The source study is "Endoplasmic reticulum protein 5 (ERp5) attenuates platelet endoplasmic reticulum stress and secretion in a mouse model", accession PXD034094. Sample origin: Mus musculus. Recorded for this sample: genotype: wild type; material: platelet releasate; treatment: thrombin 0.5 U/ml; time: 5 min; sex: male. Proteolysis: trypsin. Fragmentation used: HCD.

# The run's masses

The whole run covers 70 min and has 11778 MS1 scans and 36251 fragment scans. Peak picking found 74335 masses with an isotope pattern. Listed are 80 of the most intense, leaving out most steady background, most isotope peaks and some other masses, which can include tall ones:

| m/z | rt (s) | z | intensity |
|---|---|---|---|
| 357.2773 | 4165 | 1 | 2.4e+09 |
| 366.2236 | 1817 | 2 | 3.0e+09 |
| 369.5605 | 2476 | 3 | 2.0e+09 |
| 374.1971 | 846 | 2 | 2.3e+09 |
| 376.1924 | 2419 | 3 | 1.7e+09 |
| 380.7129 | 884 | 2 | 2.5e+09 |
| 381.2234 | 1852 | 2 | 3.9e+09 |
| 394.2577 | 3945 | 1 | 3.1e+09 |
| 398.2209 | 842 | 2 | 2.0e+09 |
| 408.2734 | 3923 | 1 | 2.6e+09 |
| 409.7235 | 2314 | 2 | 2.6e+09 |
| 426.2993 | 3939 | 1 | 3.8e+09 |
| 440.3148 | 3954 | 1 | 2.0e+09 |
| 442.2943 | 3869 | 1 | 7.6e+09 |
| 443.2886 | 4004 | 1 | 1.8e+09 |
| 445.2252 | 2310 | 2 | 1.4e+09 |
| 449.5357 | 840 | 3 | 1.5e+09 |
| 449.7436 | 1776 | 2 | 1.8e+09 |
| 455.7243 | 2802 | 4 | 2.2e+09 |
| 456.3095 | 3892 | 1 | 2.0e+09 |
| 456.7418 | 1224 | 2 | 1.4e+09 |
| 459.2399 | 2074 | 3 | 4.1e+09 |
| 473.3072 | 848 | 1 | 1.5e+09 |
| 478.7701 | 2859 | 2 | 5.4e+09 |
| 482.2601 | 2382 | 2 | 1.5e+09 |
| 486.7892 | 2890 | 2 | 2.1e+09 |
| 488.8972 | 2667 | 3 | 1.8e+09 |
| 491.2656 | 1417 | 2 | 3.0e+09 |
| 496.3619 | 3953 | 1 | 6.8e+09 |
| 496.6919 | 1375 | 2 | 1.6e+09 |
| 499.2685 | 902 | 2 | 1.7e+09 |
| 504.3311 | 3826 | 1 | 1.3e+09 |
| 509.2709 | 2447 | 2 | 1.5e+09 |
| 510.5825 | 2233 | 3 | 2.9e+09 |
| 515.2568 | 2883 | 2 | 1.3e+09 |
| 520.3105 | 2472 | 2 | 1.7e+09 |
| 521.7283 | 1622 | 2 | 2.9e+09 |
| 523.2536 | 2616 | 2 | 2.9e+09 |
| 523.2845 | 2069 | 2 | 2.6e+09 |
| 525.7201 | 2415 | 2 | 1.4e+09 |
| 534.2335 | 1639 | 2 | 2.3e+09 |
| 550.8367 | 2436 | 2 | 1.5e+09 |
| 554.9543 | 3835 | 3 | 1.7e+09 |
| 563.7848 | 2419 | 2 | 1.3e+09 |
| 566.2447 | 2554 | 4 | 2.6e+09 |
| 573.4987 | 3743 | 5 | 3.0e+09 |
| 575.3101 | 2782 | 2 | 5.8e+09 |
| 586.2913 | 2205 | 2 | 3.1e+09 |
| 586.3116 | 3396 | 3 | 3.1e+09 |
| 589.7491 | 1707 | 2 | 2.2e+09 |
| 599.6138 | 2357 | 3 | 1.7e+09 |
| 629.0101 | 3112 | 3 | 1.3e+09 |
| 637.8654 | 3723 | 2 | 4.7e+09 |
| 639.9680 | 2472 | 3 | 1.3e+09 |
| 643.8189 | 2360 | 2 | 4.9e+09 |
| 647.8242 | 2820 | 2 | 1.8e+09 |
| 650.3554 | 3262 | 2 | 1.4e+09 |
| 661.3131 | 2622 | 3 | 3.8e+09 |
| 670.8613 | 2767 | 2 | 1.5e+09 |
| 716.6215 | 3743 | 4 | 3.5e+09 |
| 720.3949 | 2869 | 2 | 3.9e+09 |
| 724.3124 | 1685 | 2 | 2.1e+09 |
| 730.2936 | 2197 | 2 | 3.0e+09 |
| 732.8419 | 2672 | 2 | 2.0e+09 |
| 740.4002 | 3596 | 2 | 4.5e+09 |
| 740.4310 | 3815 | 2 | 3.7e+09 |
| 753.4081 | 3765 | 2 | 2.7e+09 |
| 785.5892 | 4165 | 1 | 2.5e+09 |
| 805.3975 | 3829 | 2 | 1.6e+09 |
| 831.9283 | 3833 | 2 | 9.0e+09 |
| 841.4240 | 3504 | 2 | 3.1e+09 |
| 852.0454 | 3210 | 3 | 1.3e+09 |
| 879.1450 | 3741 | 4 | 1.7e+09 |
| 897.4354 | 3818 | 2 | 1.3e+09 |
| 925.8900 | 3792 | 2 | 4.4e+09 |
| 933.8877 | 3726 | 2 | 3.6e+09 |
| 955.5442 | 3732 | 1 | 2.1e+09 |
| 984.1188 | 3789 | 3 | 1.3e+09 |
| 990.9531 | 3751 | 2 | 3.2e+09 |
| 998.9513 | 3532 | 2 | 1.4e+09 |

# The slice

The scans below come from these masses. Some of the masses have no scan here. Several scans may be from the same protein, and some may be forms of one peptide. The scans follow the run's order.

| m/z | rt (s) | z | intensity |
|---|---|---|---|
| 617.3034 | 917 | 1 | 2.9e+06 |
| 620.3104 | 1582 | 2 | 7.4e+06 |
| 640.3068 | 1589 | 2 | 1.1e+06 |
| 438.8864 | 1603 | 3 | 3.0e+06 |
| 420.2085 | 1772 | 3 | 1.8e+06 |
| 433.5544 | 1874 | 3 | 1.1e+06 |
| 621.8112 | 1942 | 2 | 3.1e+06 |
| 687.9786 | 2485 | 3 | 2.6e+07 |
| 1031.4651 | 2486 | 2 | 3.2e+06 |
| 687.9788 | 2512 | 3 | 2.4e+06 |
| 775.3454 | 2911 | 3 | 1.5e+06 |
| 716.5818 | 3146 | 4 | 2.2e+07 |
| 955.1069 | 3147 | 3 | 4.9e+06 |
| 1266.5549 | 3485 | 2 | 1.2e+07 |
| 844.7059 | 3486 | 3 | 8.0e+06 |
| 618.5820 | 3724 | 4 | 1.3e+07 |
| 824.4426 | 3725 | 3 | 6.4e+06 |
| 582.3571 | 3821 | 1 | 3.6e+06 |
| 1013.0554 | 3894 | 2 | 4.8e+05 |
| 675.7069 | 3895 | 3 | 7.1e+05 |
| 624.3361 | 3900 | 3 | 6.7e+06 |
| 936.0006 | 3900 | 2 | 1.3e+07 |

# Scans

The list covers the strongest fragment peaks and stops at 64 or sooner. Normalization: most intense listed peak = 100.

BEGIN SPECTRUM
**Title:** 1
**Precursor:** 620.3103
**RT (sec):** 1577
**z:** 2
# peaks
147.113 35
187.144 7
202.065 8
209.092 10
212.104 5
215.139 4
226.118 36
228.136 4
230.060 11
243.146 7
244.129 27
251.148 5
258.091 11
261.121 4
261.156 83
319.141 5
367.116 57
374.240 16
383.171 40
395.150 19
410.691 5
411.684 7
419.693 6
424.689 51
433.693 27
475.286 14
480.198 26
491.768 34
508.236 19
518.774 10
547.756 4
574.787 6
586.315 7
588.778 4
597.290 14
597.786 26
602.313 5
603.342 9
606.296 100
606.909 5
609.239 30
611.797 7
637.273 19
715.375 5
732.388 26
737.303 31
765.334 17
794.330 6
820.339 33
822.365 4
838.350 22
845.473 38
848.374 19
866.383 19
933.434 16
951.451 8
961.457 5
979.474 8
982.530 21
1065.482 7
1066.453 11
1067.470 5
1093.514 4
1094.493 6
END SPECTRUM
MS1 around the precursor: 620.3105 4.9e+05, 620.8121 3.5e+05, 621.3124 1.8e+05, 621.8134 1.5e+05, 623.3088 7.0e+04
Likeliest peptide: no reliable match

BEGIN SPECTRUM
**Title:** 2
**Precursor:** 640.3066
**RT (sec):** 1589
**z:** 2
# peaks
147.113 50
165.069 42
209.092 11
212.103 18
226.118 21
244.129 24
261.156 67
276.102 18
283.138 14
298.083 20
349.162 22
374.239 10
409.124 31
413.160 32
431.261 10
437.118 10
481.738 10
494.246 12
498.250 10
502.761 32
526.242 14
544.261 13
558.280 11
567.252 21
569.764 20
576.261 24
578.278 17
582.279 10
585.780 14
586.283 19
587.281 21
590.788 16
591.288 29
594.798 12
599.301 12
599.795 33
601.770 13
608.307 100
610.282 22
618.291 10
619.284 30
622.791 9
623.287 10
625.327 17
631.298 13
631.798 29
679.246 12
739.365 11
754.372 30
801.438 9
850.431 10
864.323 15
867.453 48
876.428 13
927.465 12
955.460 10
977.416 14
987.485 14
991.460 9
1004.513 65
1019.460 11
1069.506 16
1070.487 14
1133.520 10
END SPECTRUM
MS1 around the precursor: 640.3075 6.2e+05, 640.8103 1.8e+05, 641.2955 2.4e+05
Likeliest peptide: M(ox)QHLEQTLNK and a sodium ion in place of a proton (+21.982 Da), position not fixed by the fragments (highly likely, 90%)
Peaks accounted for:
147.113,y1
212.103,b2-64
244.129,y2-17
261.156,y2
276.102,b2
349.162,b3-64
374.239,y3
413.160,b3
494.246,y8-17^2
498.250,a4
502.761,y8^2
526.242,b4
558.280,y9-17^2
567.252,b9^2
608.307,p-64^2
631.298,p-18^2
631.798,p-17^2
754.372,y6
850.431,y7-17
867.453,y7
955.460,b8-64
987.485,y8-17
991.460,a8
1004.513,y8
1019.460,b8
1069.506,b9-64

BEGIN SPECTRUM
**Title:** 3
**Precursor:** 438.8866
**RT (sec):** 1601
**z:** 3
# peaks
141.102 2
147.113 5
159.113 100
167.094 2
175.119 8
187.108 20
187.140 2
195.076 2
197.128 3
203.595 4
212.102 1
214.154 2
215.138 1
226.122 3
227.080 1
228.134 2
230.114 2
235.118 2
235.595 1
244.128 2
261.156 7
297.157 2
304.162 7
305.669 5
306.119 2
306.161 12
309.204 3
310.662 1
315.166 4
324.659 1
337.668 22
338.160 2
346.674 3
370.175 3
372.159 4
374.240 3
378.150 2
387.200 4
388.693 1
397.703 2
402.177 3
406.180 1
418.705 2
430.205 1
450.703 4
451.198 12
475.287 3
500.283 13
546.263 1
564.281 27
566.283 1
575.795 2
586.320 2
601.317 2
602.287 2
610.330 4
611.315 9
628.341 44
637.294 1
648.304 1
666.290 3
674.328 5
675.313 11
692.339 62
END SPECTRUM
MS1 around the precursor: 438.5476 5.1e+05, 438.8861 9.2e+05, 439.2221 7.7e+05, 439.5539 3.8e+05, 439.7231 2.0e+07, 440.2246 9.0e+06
Likeliest peptide: (cam)-M(ox)QHLEQTLNK (less likely, 25%); alternatively M(ox)QH(cam)LEQTLNK (less likely, 15%); alternatively none of these (about even, 60%)
Peaks accounted for under the best match:
147.113,y1
227.080,b3-17^2
235.595,b3^2
244.128,y2-17
261.156,y2
374.240,y3
406.180,b3-64
475.287,y4
586.320,y5-17

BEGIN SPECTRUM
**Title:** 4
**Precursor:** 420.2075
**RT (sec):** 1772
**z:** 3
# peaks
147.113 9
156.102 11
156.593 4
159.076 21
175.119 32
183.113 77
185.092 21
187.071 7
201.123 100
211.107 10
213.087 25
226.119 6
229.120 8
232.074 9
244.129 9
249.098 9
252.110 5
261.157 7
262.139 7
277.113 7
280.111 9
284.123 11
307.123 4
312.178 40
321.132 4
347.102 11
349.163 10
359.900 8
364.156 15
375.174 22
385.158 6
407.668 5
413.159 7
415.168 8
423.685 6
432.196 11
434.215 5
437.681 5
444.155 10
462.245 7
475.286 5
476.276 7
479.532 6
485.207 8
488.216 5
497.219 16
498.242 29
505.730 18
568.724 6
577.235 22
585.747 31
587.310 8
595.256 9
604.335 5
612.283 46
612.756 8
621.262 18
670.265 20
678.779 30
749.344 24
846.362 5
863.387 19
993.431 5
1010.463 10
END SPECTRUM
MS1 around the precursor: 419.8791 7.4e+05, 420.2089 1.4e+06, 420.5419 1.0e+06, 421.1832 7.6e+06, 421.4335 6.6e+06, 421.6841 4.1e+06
Likeliest peptide: M(ox)QHLEQTLN(deam)K (less likely, 20%); alternatively M(ox)QHLEQ(deam)TLNK (less likely, 15%); alternatively MQH(ox)LEQTLN(deam)K (less likely, 5%); alternatively none of these (about even, 60%)
Peaks accounted for under the best match:
147.113,y1
244.129,y2-18
262.139,y2
349.163,b3-64
385.158,a3
413.159,b3
462.245,b4-64
476.276,y4
587.310,y5-17
604.335,y5

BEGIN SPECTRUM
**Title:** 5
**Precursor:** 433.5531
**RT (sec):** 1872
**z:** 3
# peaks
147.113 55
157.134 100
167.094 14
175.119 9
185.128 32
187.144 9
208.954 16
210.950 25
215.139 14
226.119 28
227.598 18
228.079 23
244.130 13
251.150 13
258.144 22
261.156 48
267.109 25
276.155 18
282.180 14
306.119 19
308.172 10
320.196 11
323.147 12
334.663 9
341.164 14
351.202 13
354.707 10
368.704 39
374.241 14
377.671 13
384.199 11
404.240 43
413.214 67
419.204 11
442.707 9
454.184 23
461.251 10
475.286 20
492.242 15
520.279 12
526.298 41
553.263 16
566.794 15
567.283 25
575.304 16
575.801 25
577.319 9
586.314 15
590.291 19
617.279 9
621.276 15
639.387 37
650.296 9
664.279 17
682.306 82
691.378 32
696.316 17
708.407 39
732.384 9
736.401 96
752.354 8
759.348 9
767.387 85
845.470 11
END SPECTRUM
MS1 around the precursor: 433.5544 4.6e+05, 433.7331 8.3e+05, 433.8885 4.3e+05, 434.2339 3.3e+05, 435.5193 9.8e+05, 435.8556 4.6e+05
Likeliest peptide: MQH(cam)LEQTLNK (about even, 40%); alternatively none of these (about even, 60%)
Peaks accounted for:
147.113,y1
227.598,b3^2
244.130,y2-17
261.156,y2
374.241,y3
454.184,b3
475.286,y4
520.279,y8^2
575.304,y9-18^2
575.801,y9-17^2
586.314,y5-17
696.316,b5
732.384,y6
845.470,y7

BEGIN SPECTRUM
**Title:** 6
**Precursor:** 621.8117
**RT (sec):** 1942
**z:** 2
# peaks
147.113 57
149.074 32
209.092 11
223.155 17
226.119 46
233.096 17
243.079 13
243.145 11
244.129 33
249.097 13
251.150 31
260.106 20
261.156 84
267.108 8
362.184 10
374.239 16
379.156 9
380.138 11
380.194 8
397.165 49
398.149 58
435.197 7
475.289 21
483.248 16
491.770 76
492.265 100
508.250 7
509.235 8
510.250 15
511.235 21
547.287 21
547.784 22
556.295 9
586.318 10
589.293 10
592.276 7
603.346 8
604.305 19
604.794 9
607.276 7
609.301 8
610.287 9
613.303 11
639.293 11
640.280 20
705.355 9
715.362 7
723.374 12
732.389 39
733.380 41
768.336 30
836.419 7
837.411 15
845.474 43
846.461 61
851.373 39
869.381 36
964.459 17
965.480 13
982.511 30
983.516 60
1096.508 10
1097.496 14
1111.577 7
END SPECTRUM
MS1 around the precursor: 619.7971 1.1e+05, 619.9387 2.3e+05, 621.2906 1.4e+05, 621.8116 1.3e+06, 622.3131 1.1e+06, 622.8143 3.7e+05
Compared with scan 2, this peptide measures about 36.99 Da lighter. Recurring here: scan 2's y1, y2 and y3.
Likeliest peptide: MQHLEQ(deam)TLNK (more likely than not, 65%); alternatively none of these (less likely, 35%)
Peaks accounted for:
147.113,y1
223.155,internal HL-28
243.079,b2-17
243.145,y2-18
244.129,y2-17
251.150,internal HL
260.106,b2
261.156,y2
362.184,internal HLE-18
374.239,y3
379.156,b3-18
380.138,b3-17
380.194,internal HLE
397.165,b3
435.197,b7^2
475.289,y4
492.265,y8^2
508.250,internal QHLE
509.235,internal HLEQ(deam)
510.250,b4
547.287,y9-18^2
547.784,y9-17^2
556.295,y9^2
586.318,y5-18
613.303,p-17^2
639.293,b5
715.362,y6-18
733.380,y6
768.336,b6
846.461,y7
851.373,b7-18
869.381,b7
964.459,b8-18
983.516,y8
1096.508,b9
1111.577,y9

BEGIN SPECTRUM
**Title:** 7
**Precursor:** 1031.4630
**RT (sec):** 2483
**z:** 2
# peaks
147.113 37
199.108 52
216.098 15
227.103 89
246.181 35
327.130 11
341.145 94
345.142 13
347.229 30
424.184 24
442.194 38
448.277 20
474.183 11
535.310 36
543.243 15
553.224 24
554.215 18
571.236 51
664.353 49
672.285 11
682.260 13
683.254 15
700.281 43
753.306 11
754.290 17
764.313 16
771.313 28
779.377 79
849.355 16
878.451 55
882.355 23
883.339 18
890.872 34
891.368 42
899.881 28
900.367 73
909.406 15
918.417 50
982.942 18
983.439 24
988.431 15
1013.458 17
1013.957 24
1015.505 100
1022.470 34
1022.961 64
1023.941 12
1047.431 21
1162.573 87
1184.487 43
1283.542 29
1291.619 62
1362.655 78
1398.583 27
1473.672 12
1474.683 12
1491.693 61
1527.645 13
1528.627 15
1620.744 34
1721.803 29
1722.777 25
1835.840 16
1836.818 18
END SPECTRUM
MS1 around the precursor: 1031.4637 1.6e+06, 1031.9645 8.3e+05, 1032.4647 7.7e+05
Likeliest peptide: PENTEEAEFHVDESTTVK (almost certain, 99%)
Peaks accounted for:
147.113,y1
199.108,a2
216.098,internal NT
227.103,b2
246.181,y2
327.130,internal ENT-18
341.145,b3
345.142,internal ENT
347.229,y3
424.184,b4-18
442.194,b4
448.277,y4
474.183,internal ENTE
535.310,y5
543.243,a5
553.224,b5-18
554.215,b5-17
571.236,b5
664.353,y6
672.285,a6
682.260,b6-18
683.254,b6-17
700.281,b6
753.306,b7-18
754.290,b7-17
764.313,b13^2
771.313,b7
779.377,y7
849.355,b15-18^2
878.451,y8
882.355,b8-18
883.339,b8-17
899.881,b16-18^2
900.367,b8
909.406,y16-18^2
918.417,y16^2
982.942,y17^2
983.439,y17^2 13C
1015.505,y9
1022.470,p-18^2
1022.961,p-17^2
1047.431,b9
1162.573,y10
1184.487,b10
1283.542,b11
1291.619,y11
1362.655,y12
1398.583,b12
1473.672,y13-18
1474.683,y13-17
1491.693,y13
1620.744,y14
1721.803,y15
1835.840,y16

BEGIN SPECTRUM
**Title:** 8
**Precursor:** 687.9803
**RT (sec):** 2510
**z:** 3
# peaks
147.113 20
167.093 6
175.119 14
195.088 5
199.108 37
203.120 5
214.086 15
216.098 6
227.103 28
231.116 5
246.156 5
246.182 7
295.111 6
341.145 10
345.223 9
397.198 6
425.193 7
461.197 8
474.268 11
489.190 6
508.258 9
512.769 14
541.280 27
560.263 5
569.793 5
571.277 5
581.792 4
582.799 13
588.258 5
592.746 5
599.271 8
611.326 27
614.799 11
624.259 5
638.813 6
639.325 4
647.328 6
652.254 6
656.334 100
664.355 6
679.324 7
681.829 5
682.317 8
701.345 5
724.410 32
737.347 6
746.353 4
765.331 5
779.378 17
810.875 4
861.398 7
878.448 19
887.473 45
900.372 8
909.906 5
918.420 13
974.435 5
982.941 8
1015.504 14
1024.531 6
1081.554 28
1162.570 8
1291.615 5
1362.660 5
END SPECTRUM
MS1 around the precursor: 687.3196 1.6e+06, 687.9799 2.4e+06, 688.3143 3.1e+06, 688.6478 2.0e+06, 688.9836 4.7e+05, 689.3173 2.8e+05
The same neutral mass as scan 7, at another charge and at about the same time. Recurring here: that scan's y7, y8, y9, y10, y11, y12, y16^2 and y17^2.
Likeliest peptide: PENTEEAEFHVDESTTVK (almost certain, 99%)
Peaks accounted for:
147.113,y1
199.108,a2
227.103,b2
246.182,y2
341.145,b3
508.258,y9^2
581.792,y10^2
592.746,b10^2
647.328,y6-17
664.355,y6
681.829,y12^2
737.347,y13-18^2
746.353,y13^2
779.378,y7
810.875,y14^2
861.398,y15^2
878.448,y8
909.906,y16-17^2
918.420,y16^2
974.435,y17-17^2
982.941,y17^2
1015.504,y9
1162.570,y10
1291.615,y11
1362.660,y12

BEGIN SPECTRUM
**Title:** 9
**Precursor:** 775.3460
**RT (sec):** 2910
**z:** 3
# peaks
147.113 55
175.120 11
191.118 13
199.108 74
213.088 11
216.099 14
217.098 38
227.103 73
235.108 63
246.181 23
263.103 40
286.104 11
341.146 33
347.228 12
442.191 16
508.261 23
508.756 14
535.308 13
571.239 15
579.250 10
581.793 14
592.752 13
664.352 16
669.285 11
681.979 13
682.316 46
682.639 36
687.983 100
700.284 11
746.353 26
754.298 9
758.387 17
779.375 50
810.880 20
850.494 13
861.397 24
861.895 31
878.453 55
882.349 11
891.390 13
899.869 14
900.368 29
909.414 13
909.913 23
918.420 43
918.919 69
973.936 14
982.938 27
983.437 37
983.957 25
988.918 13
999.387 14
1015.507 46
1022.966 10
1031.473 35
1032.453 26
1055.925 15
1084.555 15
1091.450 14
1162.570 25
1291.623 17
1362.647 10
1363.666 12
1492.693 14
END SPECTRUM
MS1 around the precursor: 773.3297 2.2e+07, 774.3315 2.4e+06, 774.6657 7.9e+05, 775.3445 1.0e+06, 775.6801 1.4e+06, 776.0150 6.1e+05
Relative to scan 8, this peptide measures about 262.10 Da heavier. Shared peaks include that scan's y10^2, y11, y12, y13^2, y14^2, y15^2, y16^2 and y17^2.
Likeliest peptide: FDPENTEEAEFHVDESTTVK (almost certain, 99%)
Peaks accounted for:
147.113,y1
199.108,internal PE-28
213.088,internal DP
216.099,internal NT
227.103,internal PE
235.108,a2
246.181,y2
263.103,b2
341.146,internal PEN
347.228,y3
442.191,internal PENT
508.261,y9^2
535.308,y5
571.239,internal PENTE
581.793,y10^2
664.352,y6
687.983,y18^3
700.284,internal PENTEE
746.353,y13^2
779.375,y7
810.880,y14^2
861.397,y15^2
861.895,y15^2 13C
878.453,y8
909.414,y16-18^2
909.913,y16-17^2
918.420,y16^2
918.919,y16^2 13C
973.936,y17-18^2
982.938,y17^2
983.437,y17^2 13C
1015.507,y9
1022.966,y18-17^2
1031.473,y18^2
1162.570,y10
1291.623,y11
1362.647,y12

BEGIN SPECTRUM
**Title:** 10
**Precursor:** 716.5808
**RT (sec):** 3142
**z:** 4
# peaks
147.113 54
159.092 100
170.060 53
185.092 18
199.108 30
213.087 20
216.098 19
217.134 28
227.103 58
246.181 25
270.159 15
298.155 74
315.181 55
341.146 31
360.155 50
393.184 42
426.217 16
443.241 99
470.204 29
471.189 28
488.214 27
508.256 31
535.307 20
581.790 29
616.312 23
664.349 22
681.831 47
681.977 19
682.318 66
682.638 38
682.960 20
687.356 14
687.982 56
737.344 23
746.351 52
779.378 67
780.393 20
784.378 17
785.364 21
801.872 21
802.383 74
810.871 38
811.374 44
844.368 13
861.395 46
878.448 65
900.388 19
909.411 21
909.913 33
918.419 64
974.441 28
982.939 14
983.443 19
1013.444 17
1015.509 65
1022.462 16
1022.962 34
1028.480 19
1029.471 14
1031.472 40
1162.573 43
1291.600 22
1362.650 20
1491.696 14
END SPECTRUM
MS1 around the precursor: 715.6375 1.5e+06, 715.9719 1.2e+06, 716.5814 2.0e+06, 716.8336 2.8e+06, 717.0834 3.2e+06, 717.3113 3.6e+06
Compared with scan 9, this peptide measures about 539.28 Da heavier. Shared peaks include that scan's y12, y13^2, y14^2, y15^2, y16^2, y17^2, y18^2 and y18^3. Shifted by that mass: scan 9's b2 to 802.383 (b6 here).
Likeliest peptide: WKQPFDPENTEEAEFHVDESTTVK (almost certain, 99%)
Peaks accounted for:
147.113,y1
159.092,immonium W
185.092,internal DP-28
199.108,internal PE-28
213.087,internal DP
216.098,internal NT
227.103,internal PE
246.181,y2
298.155,b2-17
315.181,b2
341.146,internal PEN
360.155,internal PFD
393.184,b6-17^2
426.217,b3-17
443.241,b3
488.214,internal QPFD
508.256,y9^2
535.307,y5
581.790,y10^2
664.349,y6
681.831,y12^2
687.356,b5
687.982,y18^3
737.344,y13-18^2
746.351,y13^2
779.378,y7
784.378,b6-18
785.364,b6-17
801.872,y14-18^2
802.383,b6
810.871,y14^2
811.374,y14^2 13C
861.395,y15^2
878.448,y8
909.411,y16-18^2
909.913,y16-17^2
918.419,y16^2
982.939,y17^2
983.443,y17^2 13C
1015.509,y9
1022.462,y18-18^2
1022.962,y18-17^2
1028.480,b8
1031.472,y18^2
1162.573,y10
1291.600,y11
1362.650,y12
1491.696,y13

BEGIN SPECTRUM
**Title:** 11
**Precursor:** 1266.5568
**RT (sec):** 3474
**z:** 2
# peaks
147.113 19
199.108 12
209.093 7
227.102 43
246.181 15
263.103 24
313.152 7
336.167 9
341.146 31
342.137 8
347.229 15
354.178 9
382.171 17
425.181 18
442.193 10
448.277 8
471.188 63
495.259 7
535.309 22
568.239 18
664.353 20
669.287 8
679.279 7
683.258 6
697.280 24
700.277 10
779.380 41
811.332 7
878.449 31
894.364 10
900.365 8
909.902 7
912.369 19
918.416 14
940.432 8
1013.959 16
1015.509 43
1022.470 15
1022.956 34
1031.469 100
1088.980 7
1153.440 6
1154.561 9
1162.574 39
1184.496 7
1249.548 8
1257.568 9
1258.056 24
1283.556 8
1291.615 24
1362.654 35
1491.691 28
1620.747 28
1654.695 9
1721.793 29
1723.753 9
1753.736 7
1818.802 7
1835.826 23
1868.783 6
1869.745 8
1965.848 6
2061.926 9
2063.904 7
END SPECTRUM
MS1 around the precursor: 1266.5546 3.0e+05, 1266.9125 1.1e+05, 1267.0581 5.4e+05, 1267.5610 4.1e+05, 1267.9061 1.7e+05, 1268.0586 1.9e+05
Compared with scan 9, this peptide measures about 208.08 Da heavier. The peaks in common include scan 9's y7, y8, y9, y10, y11, y12, y16^2 and y18^2. Moved by the same mass: scan 9's b2 to 471.188 (b4 here).
Likeliest peptide: (pyro)-QPFDPENTEEAEFHVDESTTVK (almost certain, 99%)
Peaks accounted for:
147.113,y1
199.108,internal PE-28
209.093,b2
227.102,internal PE
246.181,y2
263.103,internal FD
341.146,internal PEN
347.229,y3
442.193,internal PENT
448.277,y4
471.188,b4
535.309,y5
568.239,b5
664.353,y6
669.287,a6
679.279,b6-18
697.280,b6
700.277,internal PENTEE
779.380,y7
811.332,b7
878.449,y8
894.364,b8-18
909.902,y16-17^2
912.369,b8
918.416,y16^2
1015.509,y9
1022.470,y18-18^2
1022.956,y18-17^2
1031.469,y18^2
1088.980,y19^2
1153.440,b10-17
1162.574,y10
1184.496,b21-18^2
1257.568,p-18^2
1258.056,p-17^2
1291.615,y11
1362.654,y12
1491.691,y13
1620.747,y14
1721.793,y15
1753.736,b15
1818.802,y16-17
1835.826,y16
1868.783,b16
2061.926,y18

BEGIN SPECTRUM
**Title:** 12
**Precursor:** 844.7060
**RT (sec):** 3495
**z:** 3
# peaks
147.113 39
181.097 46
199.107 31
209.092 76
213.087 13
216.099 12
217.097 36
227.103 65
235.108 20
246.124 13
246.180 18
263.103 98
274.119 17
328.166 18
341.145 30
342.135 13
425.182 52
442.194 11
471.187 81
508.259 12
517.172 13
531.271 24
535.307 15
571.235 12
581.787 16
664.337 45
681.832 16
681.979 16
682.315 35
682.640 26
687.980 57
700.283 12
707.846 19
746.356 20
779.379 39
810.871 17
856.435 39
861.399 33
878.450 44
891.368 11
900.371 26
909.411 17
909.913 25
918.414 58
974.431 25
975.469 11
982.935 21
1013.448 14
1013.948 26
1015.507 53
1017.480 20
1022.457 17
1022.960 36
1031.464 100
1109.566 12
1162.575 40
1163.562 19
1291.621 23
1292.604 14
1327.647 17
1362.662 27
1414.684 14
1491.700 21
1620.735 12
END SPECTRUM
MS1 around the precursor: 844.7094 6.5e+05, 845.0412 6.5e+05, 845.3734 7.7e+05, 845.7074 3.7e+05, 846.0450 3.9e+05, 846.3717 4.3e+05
The same neutral mass as scan 11, in a different charge state and at about the same time. The peaks in common include that scan's y9, y10, y11, y12, y13, y14, y16^2 and y18^2.
Likeliest peptide: (pyro)-QPFDPENTEEAEFHVDESTTVK (almost certain, 99%)
Peaks accounted for:
147.113,y1
181.097,a2
199.107,internal PE-28
209.092,b2
213.087,internal DP
216.099,internal NT
227.103,internal PE
235.108,internal FD-28
246.180,y2
263.103,internal FD
328.166,a3
341.145,internal PEN
442.194,internal PENT
471.187,b4
508.259,y9^2
535.307,y5
571.235,internal PENTE
581.787,y10^2
681.832,y12^2
700.283,internal PENTEE
746.356,y13^2
779.379,y7
810.871,y14^2
861.399,y15^2
878.450,y8
909.411,y16-18^2
909.913,y16-17^2
918.414,y16^2
974.431,y17-17^2
982.935,y17^2
1015.507,y9
1022.457,y18-18^2
1022.960,y18-17^2
1031.464,y18^2
1162.575,y10
1291.621,y11
1362.662,y12
1491.700,y13
1620.735,y14

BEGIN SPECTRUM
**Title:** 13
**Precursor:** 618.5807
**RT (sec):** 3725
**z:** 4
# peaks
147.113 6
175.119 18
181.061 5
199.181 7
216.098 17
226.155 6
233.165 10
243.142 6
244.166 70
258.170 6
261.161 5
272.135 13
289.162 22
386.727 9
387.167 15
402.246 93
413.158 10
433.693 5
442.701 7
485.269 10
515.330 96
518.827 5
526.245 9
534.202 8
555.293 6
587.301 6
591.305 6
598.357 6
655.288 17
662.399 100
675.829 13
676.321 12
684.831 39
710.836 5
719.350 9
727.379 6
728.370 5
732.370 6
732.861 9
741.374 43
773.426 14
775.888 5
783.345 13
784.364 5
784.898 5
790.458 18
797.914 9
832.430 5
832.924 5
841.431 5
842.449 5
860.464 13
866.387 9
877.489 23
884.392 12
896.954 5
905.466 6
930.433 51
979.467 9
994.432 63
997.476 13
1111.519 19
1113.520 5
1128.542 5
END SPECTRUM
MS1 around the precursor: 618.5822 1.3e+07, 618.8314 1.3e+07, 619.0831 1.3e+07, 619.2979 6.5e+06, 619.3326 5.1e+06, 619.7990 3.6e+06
Likeliest peptide: M(ox)QHLEQTLNKELISQFLLNR (almost certain, 99%)
Peaks accounted for:
175.119,y1
216.098,internal SQ
233.165,internal FL-28
258.170,y4^2
261.161,internal FL
272.135,y2-17
289.162,y2
402.246,y3
413.158,b3
433.693,b7-18^2
442.701,b7^2
485.269,internal LNKE
515.330,y4
526.245,b4
655.288,b5
662.399,y5
675.829,b11-18^2
676.321,b11-17^2
684.831,b11^2
719.350,b6-64
732.370,b12-18^2
732.861,b12-17^2
741.374,b12^2
773.426,y6-17
783.345,b6
790.458,y6
797.914,b13^2
832.430,b14-18^2
832.924,b14-17^2
841.431,b14^2
860.464,y7-17
866.387,b7-18
877.489,y7
884.392,b7
896.954,b15-17^2
905.466,b15^2
979.467,b8-18
997.476,b8
1111.519,b9

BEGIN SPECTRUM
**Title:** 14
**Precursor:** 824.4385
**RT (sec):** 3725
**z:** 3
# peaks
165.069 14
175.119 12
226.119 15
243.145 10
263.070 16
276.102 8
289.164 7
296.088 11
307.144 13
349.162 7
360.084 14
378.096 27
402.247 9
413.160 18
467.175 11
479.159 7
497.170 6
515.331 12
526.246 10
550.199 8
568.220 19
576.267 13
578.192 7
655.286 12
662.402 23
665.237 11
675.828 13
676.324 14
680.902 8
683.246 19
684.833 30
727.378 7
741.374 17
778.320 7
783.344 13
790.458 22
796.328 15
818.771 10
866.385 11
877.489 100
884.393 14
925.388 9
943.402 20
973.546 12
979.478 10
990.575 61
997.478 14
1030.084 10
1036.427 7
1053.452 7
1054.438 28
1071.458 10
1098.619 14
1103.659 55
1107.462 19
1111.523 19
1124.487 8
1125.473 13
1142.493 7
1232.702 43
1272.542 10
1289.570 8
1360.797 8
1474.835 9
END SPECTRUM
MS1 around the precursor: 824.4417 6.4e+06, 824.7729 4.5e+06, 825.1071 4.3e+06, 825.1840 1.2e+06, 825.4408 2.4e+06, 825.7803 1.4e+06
Same neutral mass as scan 13, at another charge and at about the same time. Shared peaks include that scan's b12^2, y1, y2, y3, y4, y5, y6 and y7.
Likeliest peptide: M(ox)QHLEQTLNKELISQFLLNR (almost certain, 99%)
Peaks accounted for:
175.119,y1
243.145,internal NK
276.102,b2
289.164,y2
349.162,b3-64
402.247,y3
413.160,b3
515.331,y4
526.246,b4
655.286,b5
662.402,y5
675.828,b11-18^2
676.324,b11-17^2
680.902,y11^2
684.833,b11^2
741.374,b12^2
783.344,b6
790.458,y6
818.771,p-17^3
866.385,b7-18
877.489,y7
884.393,b7
973.546,y16^2
990.575,y8
997.478,b8
1030.084,y17^2
1098.619,y18^2
1103.659,y9
1111.523,b9
1232.702,y10
1360.797,y11
1474.835,y12

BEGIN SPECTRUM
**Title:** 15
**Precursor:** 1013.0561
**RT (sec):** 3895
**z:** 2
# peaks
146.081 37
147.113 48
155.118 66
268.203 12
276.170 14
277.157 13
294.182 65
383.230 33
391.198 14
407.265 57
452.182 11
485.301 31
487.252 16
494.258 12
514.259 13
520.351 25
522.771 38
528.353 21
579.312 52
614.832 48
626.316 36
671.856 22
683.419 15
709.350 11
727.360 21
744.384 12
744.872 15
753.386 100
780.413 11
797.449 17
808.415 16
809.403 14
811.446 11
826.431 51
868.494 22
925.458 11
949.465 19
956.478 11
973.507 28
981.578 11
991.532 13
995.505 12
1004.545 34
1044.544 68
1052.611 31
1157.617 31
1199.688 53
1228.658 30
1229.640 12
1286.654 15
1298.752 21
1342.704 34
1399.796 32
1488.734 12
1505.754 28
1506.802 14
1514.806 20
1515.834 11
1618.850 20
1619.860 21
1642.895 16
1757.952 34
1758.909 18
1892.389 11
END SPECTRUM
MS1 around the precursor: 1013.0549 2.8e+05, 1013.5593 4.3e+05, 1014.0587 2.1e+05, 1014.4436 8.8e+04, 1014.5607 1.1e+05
Likeliest peptide: (+26)-KLDQDTVFALANYILFK (highly likely, 90%)
Peaks accounted for:
147.113,y1
155.118,b1
268.203,b2
276.170,y2-18
277.157,y2-17
294.182,y2
383.230,b3
391.198,internal NYI
407.265,y3
487.252,b8^2
494.258,b4-17
514.259,b9-17^2
520.351,y4
522.771,b9^2
579.312,b10^2
614.832,b11^2
626.316,b5
671.856,b12^2
683.419,y5
709.350,b6-18
727.360,b6
744.384,b13-18^2
744.872,b13-17^2
753.386,b13^2
797.449,y6
808.415,b7-18
809.403,b7-17
826.431,b7
868.494,y7
956.478,b8-17
973.507,b8
981.578,y8
1004.545,p-17^2
1044.544,b9
1052.611,y9
1157.617,b10
1199.688,y10
1228.658,b11
1298.752,y11
1342.704,b12
1399.796,y12
1488.734,b13-17
1505.754,b13
1618.850,b14
1619.860,b14 13C
1642.895,y14

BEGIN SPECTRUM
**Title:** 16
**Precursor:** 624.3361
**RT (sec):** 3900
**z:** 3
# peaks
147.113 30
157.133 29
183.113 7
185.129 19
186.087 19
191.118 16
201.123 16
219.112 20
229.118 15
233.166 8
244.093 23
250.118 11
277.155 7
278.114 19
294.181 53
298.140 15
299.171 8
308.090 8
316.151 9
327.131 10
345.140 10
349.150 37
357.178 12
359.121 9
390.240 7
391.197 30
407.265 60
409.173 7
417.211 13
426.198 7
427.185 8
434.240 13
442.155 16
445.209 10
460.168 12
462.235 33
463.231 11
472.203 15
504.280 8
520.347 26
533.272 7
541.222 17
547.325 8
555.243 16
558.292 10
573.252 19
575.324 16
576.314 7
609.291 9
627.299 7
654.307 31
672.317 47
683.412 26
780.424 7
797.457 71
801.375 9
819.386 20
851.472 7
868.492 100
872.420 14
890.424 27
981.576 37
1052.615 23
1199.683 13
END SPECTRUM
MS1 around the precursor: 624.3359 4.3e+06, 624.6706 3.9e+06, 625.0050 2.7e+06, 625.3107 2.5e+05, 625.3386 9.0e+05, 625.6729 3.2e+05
Relative to scan 15, this peptide measures about 154.11 Da lighter. The peaks in common include that scan's y3, y4, y5, y6, y7, y8, y9 and y10. Moved by the same mass: scan 15's b3 to 229.118 (b2 here), b5 to 472.203 (b4 here), b6 to 573.252 (b5 here), b7 to 672.317 (b6 here), b8 to 819.386 (b7 here).
Likeliest peptide: LDQDTVFALANYILFK (almost certain, 99%)
Peaks accounted for:
147.113,y1
157.133,internal AL-28
185.129,internal AL
186.087,internal AN
191.118,internal FA-28
201.123,a2
219.112,internal FA
229.118,b2
244.093,internal DQ
250.118,internal NY-28
277.155,y2-17
278.114,internal NY
294.181,y2
298.140,internal DTV-18
299.171,internal LAN
316.151,internal DTV
327.131,internal QDT-18
345.140,internal QDT
349.150,internal ANY
357.178,b3
359.121,internal DQD
390.240,y3-17
391.197,internal NYI
407.265,y3
460.168,internal DQDT
462.235,internal LANY
472.203,b4
504.280,internal NYIL
520.347,y4
555.243,b5-18
573.252,b5
654.307,b6-18
672.317,b6
683.412,y5
780.424,y6-17
797.457,y6
801.375,b7-18
819.386,b7
851.472,y7-17
868.492,y7
872.420,b8-18
890.424,b8
981.576,y8
1052.615,y9
1199.683,y10

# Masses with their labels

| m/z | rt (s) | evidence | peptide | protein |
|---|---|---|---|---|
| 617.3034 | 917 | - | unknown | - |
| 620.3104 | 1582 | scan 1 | unknown | - |
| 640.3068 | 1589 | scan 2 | M(ox)QHLEQTLNK with a sodium ion in place of a proton (+21.982 Da); the site is not settled | Serpina1d (or a close relative) |
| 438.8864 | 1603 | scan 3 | (cam)-M(ox)QHLEQTLNK (only a guess) | Serpina1d (or a close relative), if the peptide is right |
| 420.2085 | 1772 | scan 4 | M(ox)QHLEQTLN(deam)K (only a guess) | Serpina1d (or a close relative), if the peptide is right |
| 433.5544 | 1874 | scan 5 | MQH(cam)LEQTLNK (only a guess) | Serpina1d (or a close relative), if the peptide is right |
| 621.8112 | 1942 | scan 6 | MQHLEQ(deam)TLNK (uncertain) | Serpina1d (or a close relative), if the peptide is right |
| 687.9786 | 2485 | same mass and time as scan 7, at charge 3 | PENTEEAEFHVDESTTVK | Serpina1d (or a close relative) |
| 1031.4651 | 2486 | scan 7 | PENTEEAEFHVDESTTVK | Serpina1d (or a close relative) |
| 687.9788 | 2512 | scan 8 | PENTEEAEFHVDESTTVK | Serpina1d (or a close relative) |
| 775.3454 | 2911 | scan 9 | FDPENTEEAEFHVDESTTVK | Serpina1d (or a close relative) |
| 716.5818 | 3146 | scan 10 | WKQPFDPENTEEAEFHVDESTTVK | Serpina1d |
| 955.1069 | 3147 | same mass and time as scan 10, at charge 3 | WKQPFDPENTEEAEFHVDESTTVK | Serpina1d |
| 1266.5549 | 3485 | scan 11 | (pyro)-QPFDPENTEEAEFHVDESTTVK | Serpina1d |
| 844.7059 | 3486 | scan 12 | (pyro)-QPFDPENTEEAEFHVDESTTVK | Serpina1d |
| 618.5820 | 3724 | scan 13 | M(ox)QHLEQTLNKELISQFLLNR | Serpina1d |
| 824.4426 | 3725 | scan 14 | M(ox)QHLEQTLNKELISQFLLNR | Serpina1d |
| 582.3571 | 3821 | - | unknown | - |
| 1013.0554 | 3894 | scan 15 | (+26)-KLDQDTVFALANYILFK | Serpina1d (or a close relative) |
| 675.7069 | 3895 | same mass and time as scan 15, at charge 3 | (+26)-KLDQDTVFALANYILFK | Serpina1d (or a close relative) |
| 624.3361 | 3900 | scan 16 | LDQDTVFALANYILFK | Serpina1d (or a close relative) |
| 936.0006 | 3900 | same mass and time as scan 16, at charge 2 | LDQDTVFALANYILFK | Serpina1d (or a close relative) |

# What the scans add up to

- Scans 2, 7, 8, 9, 10, 11, 12, 13, 14, 15 and 16: 8 peptides of Alpha-1-antitrypsin 1-4 (Serpina1d, Q00897). These scans cover residues 193-209, 212-235 and 278-297 of its 413 residues. 5 of the peptides could also come from a close relative. Scans 3, 4, 5 and 6 may belong here too.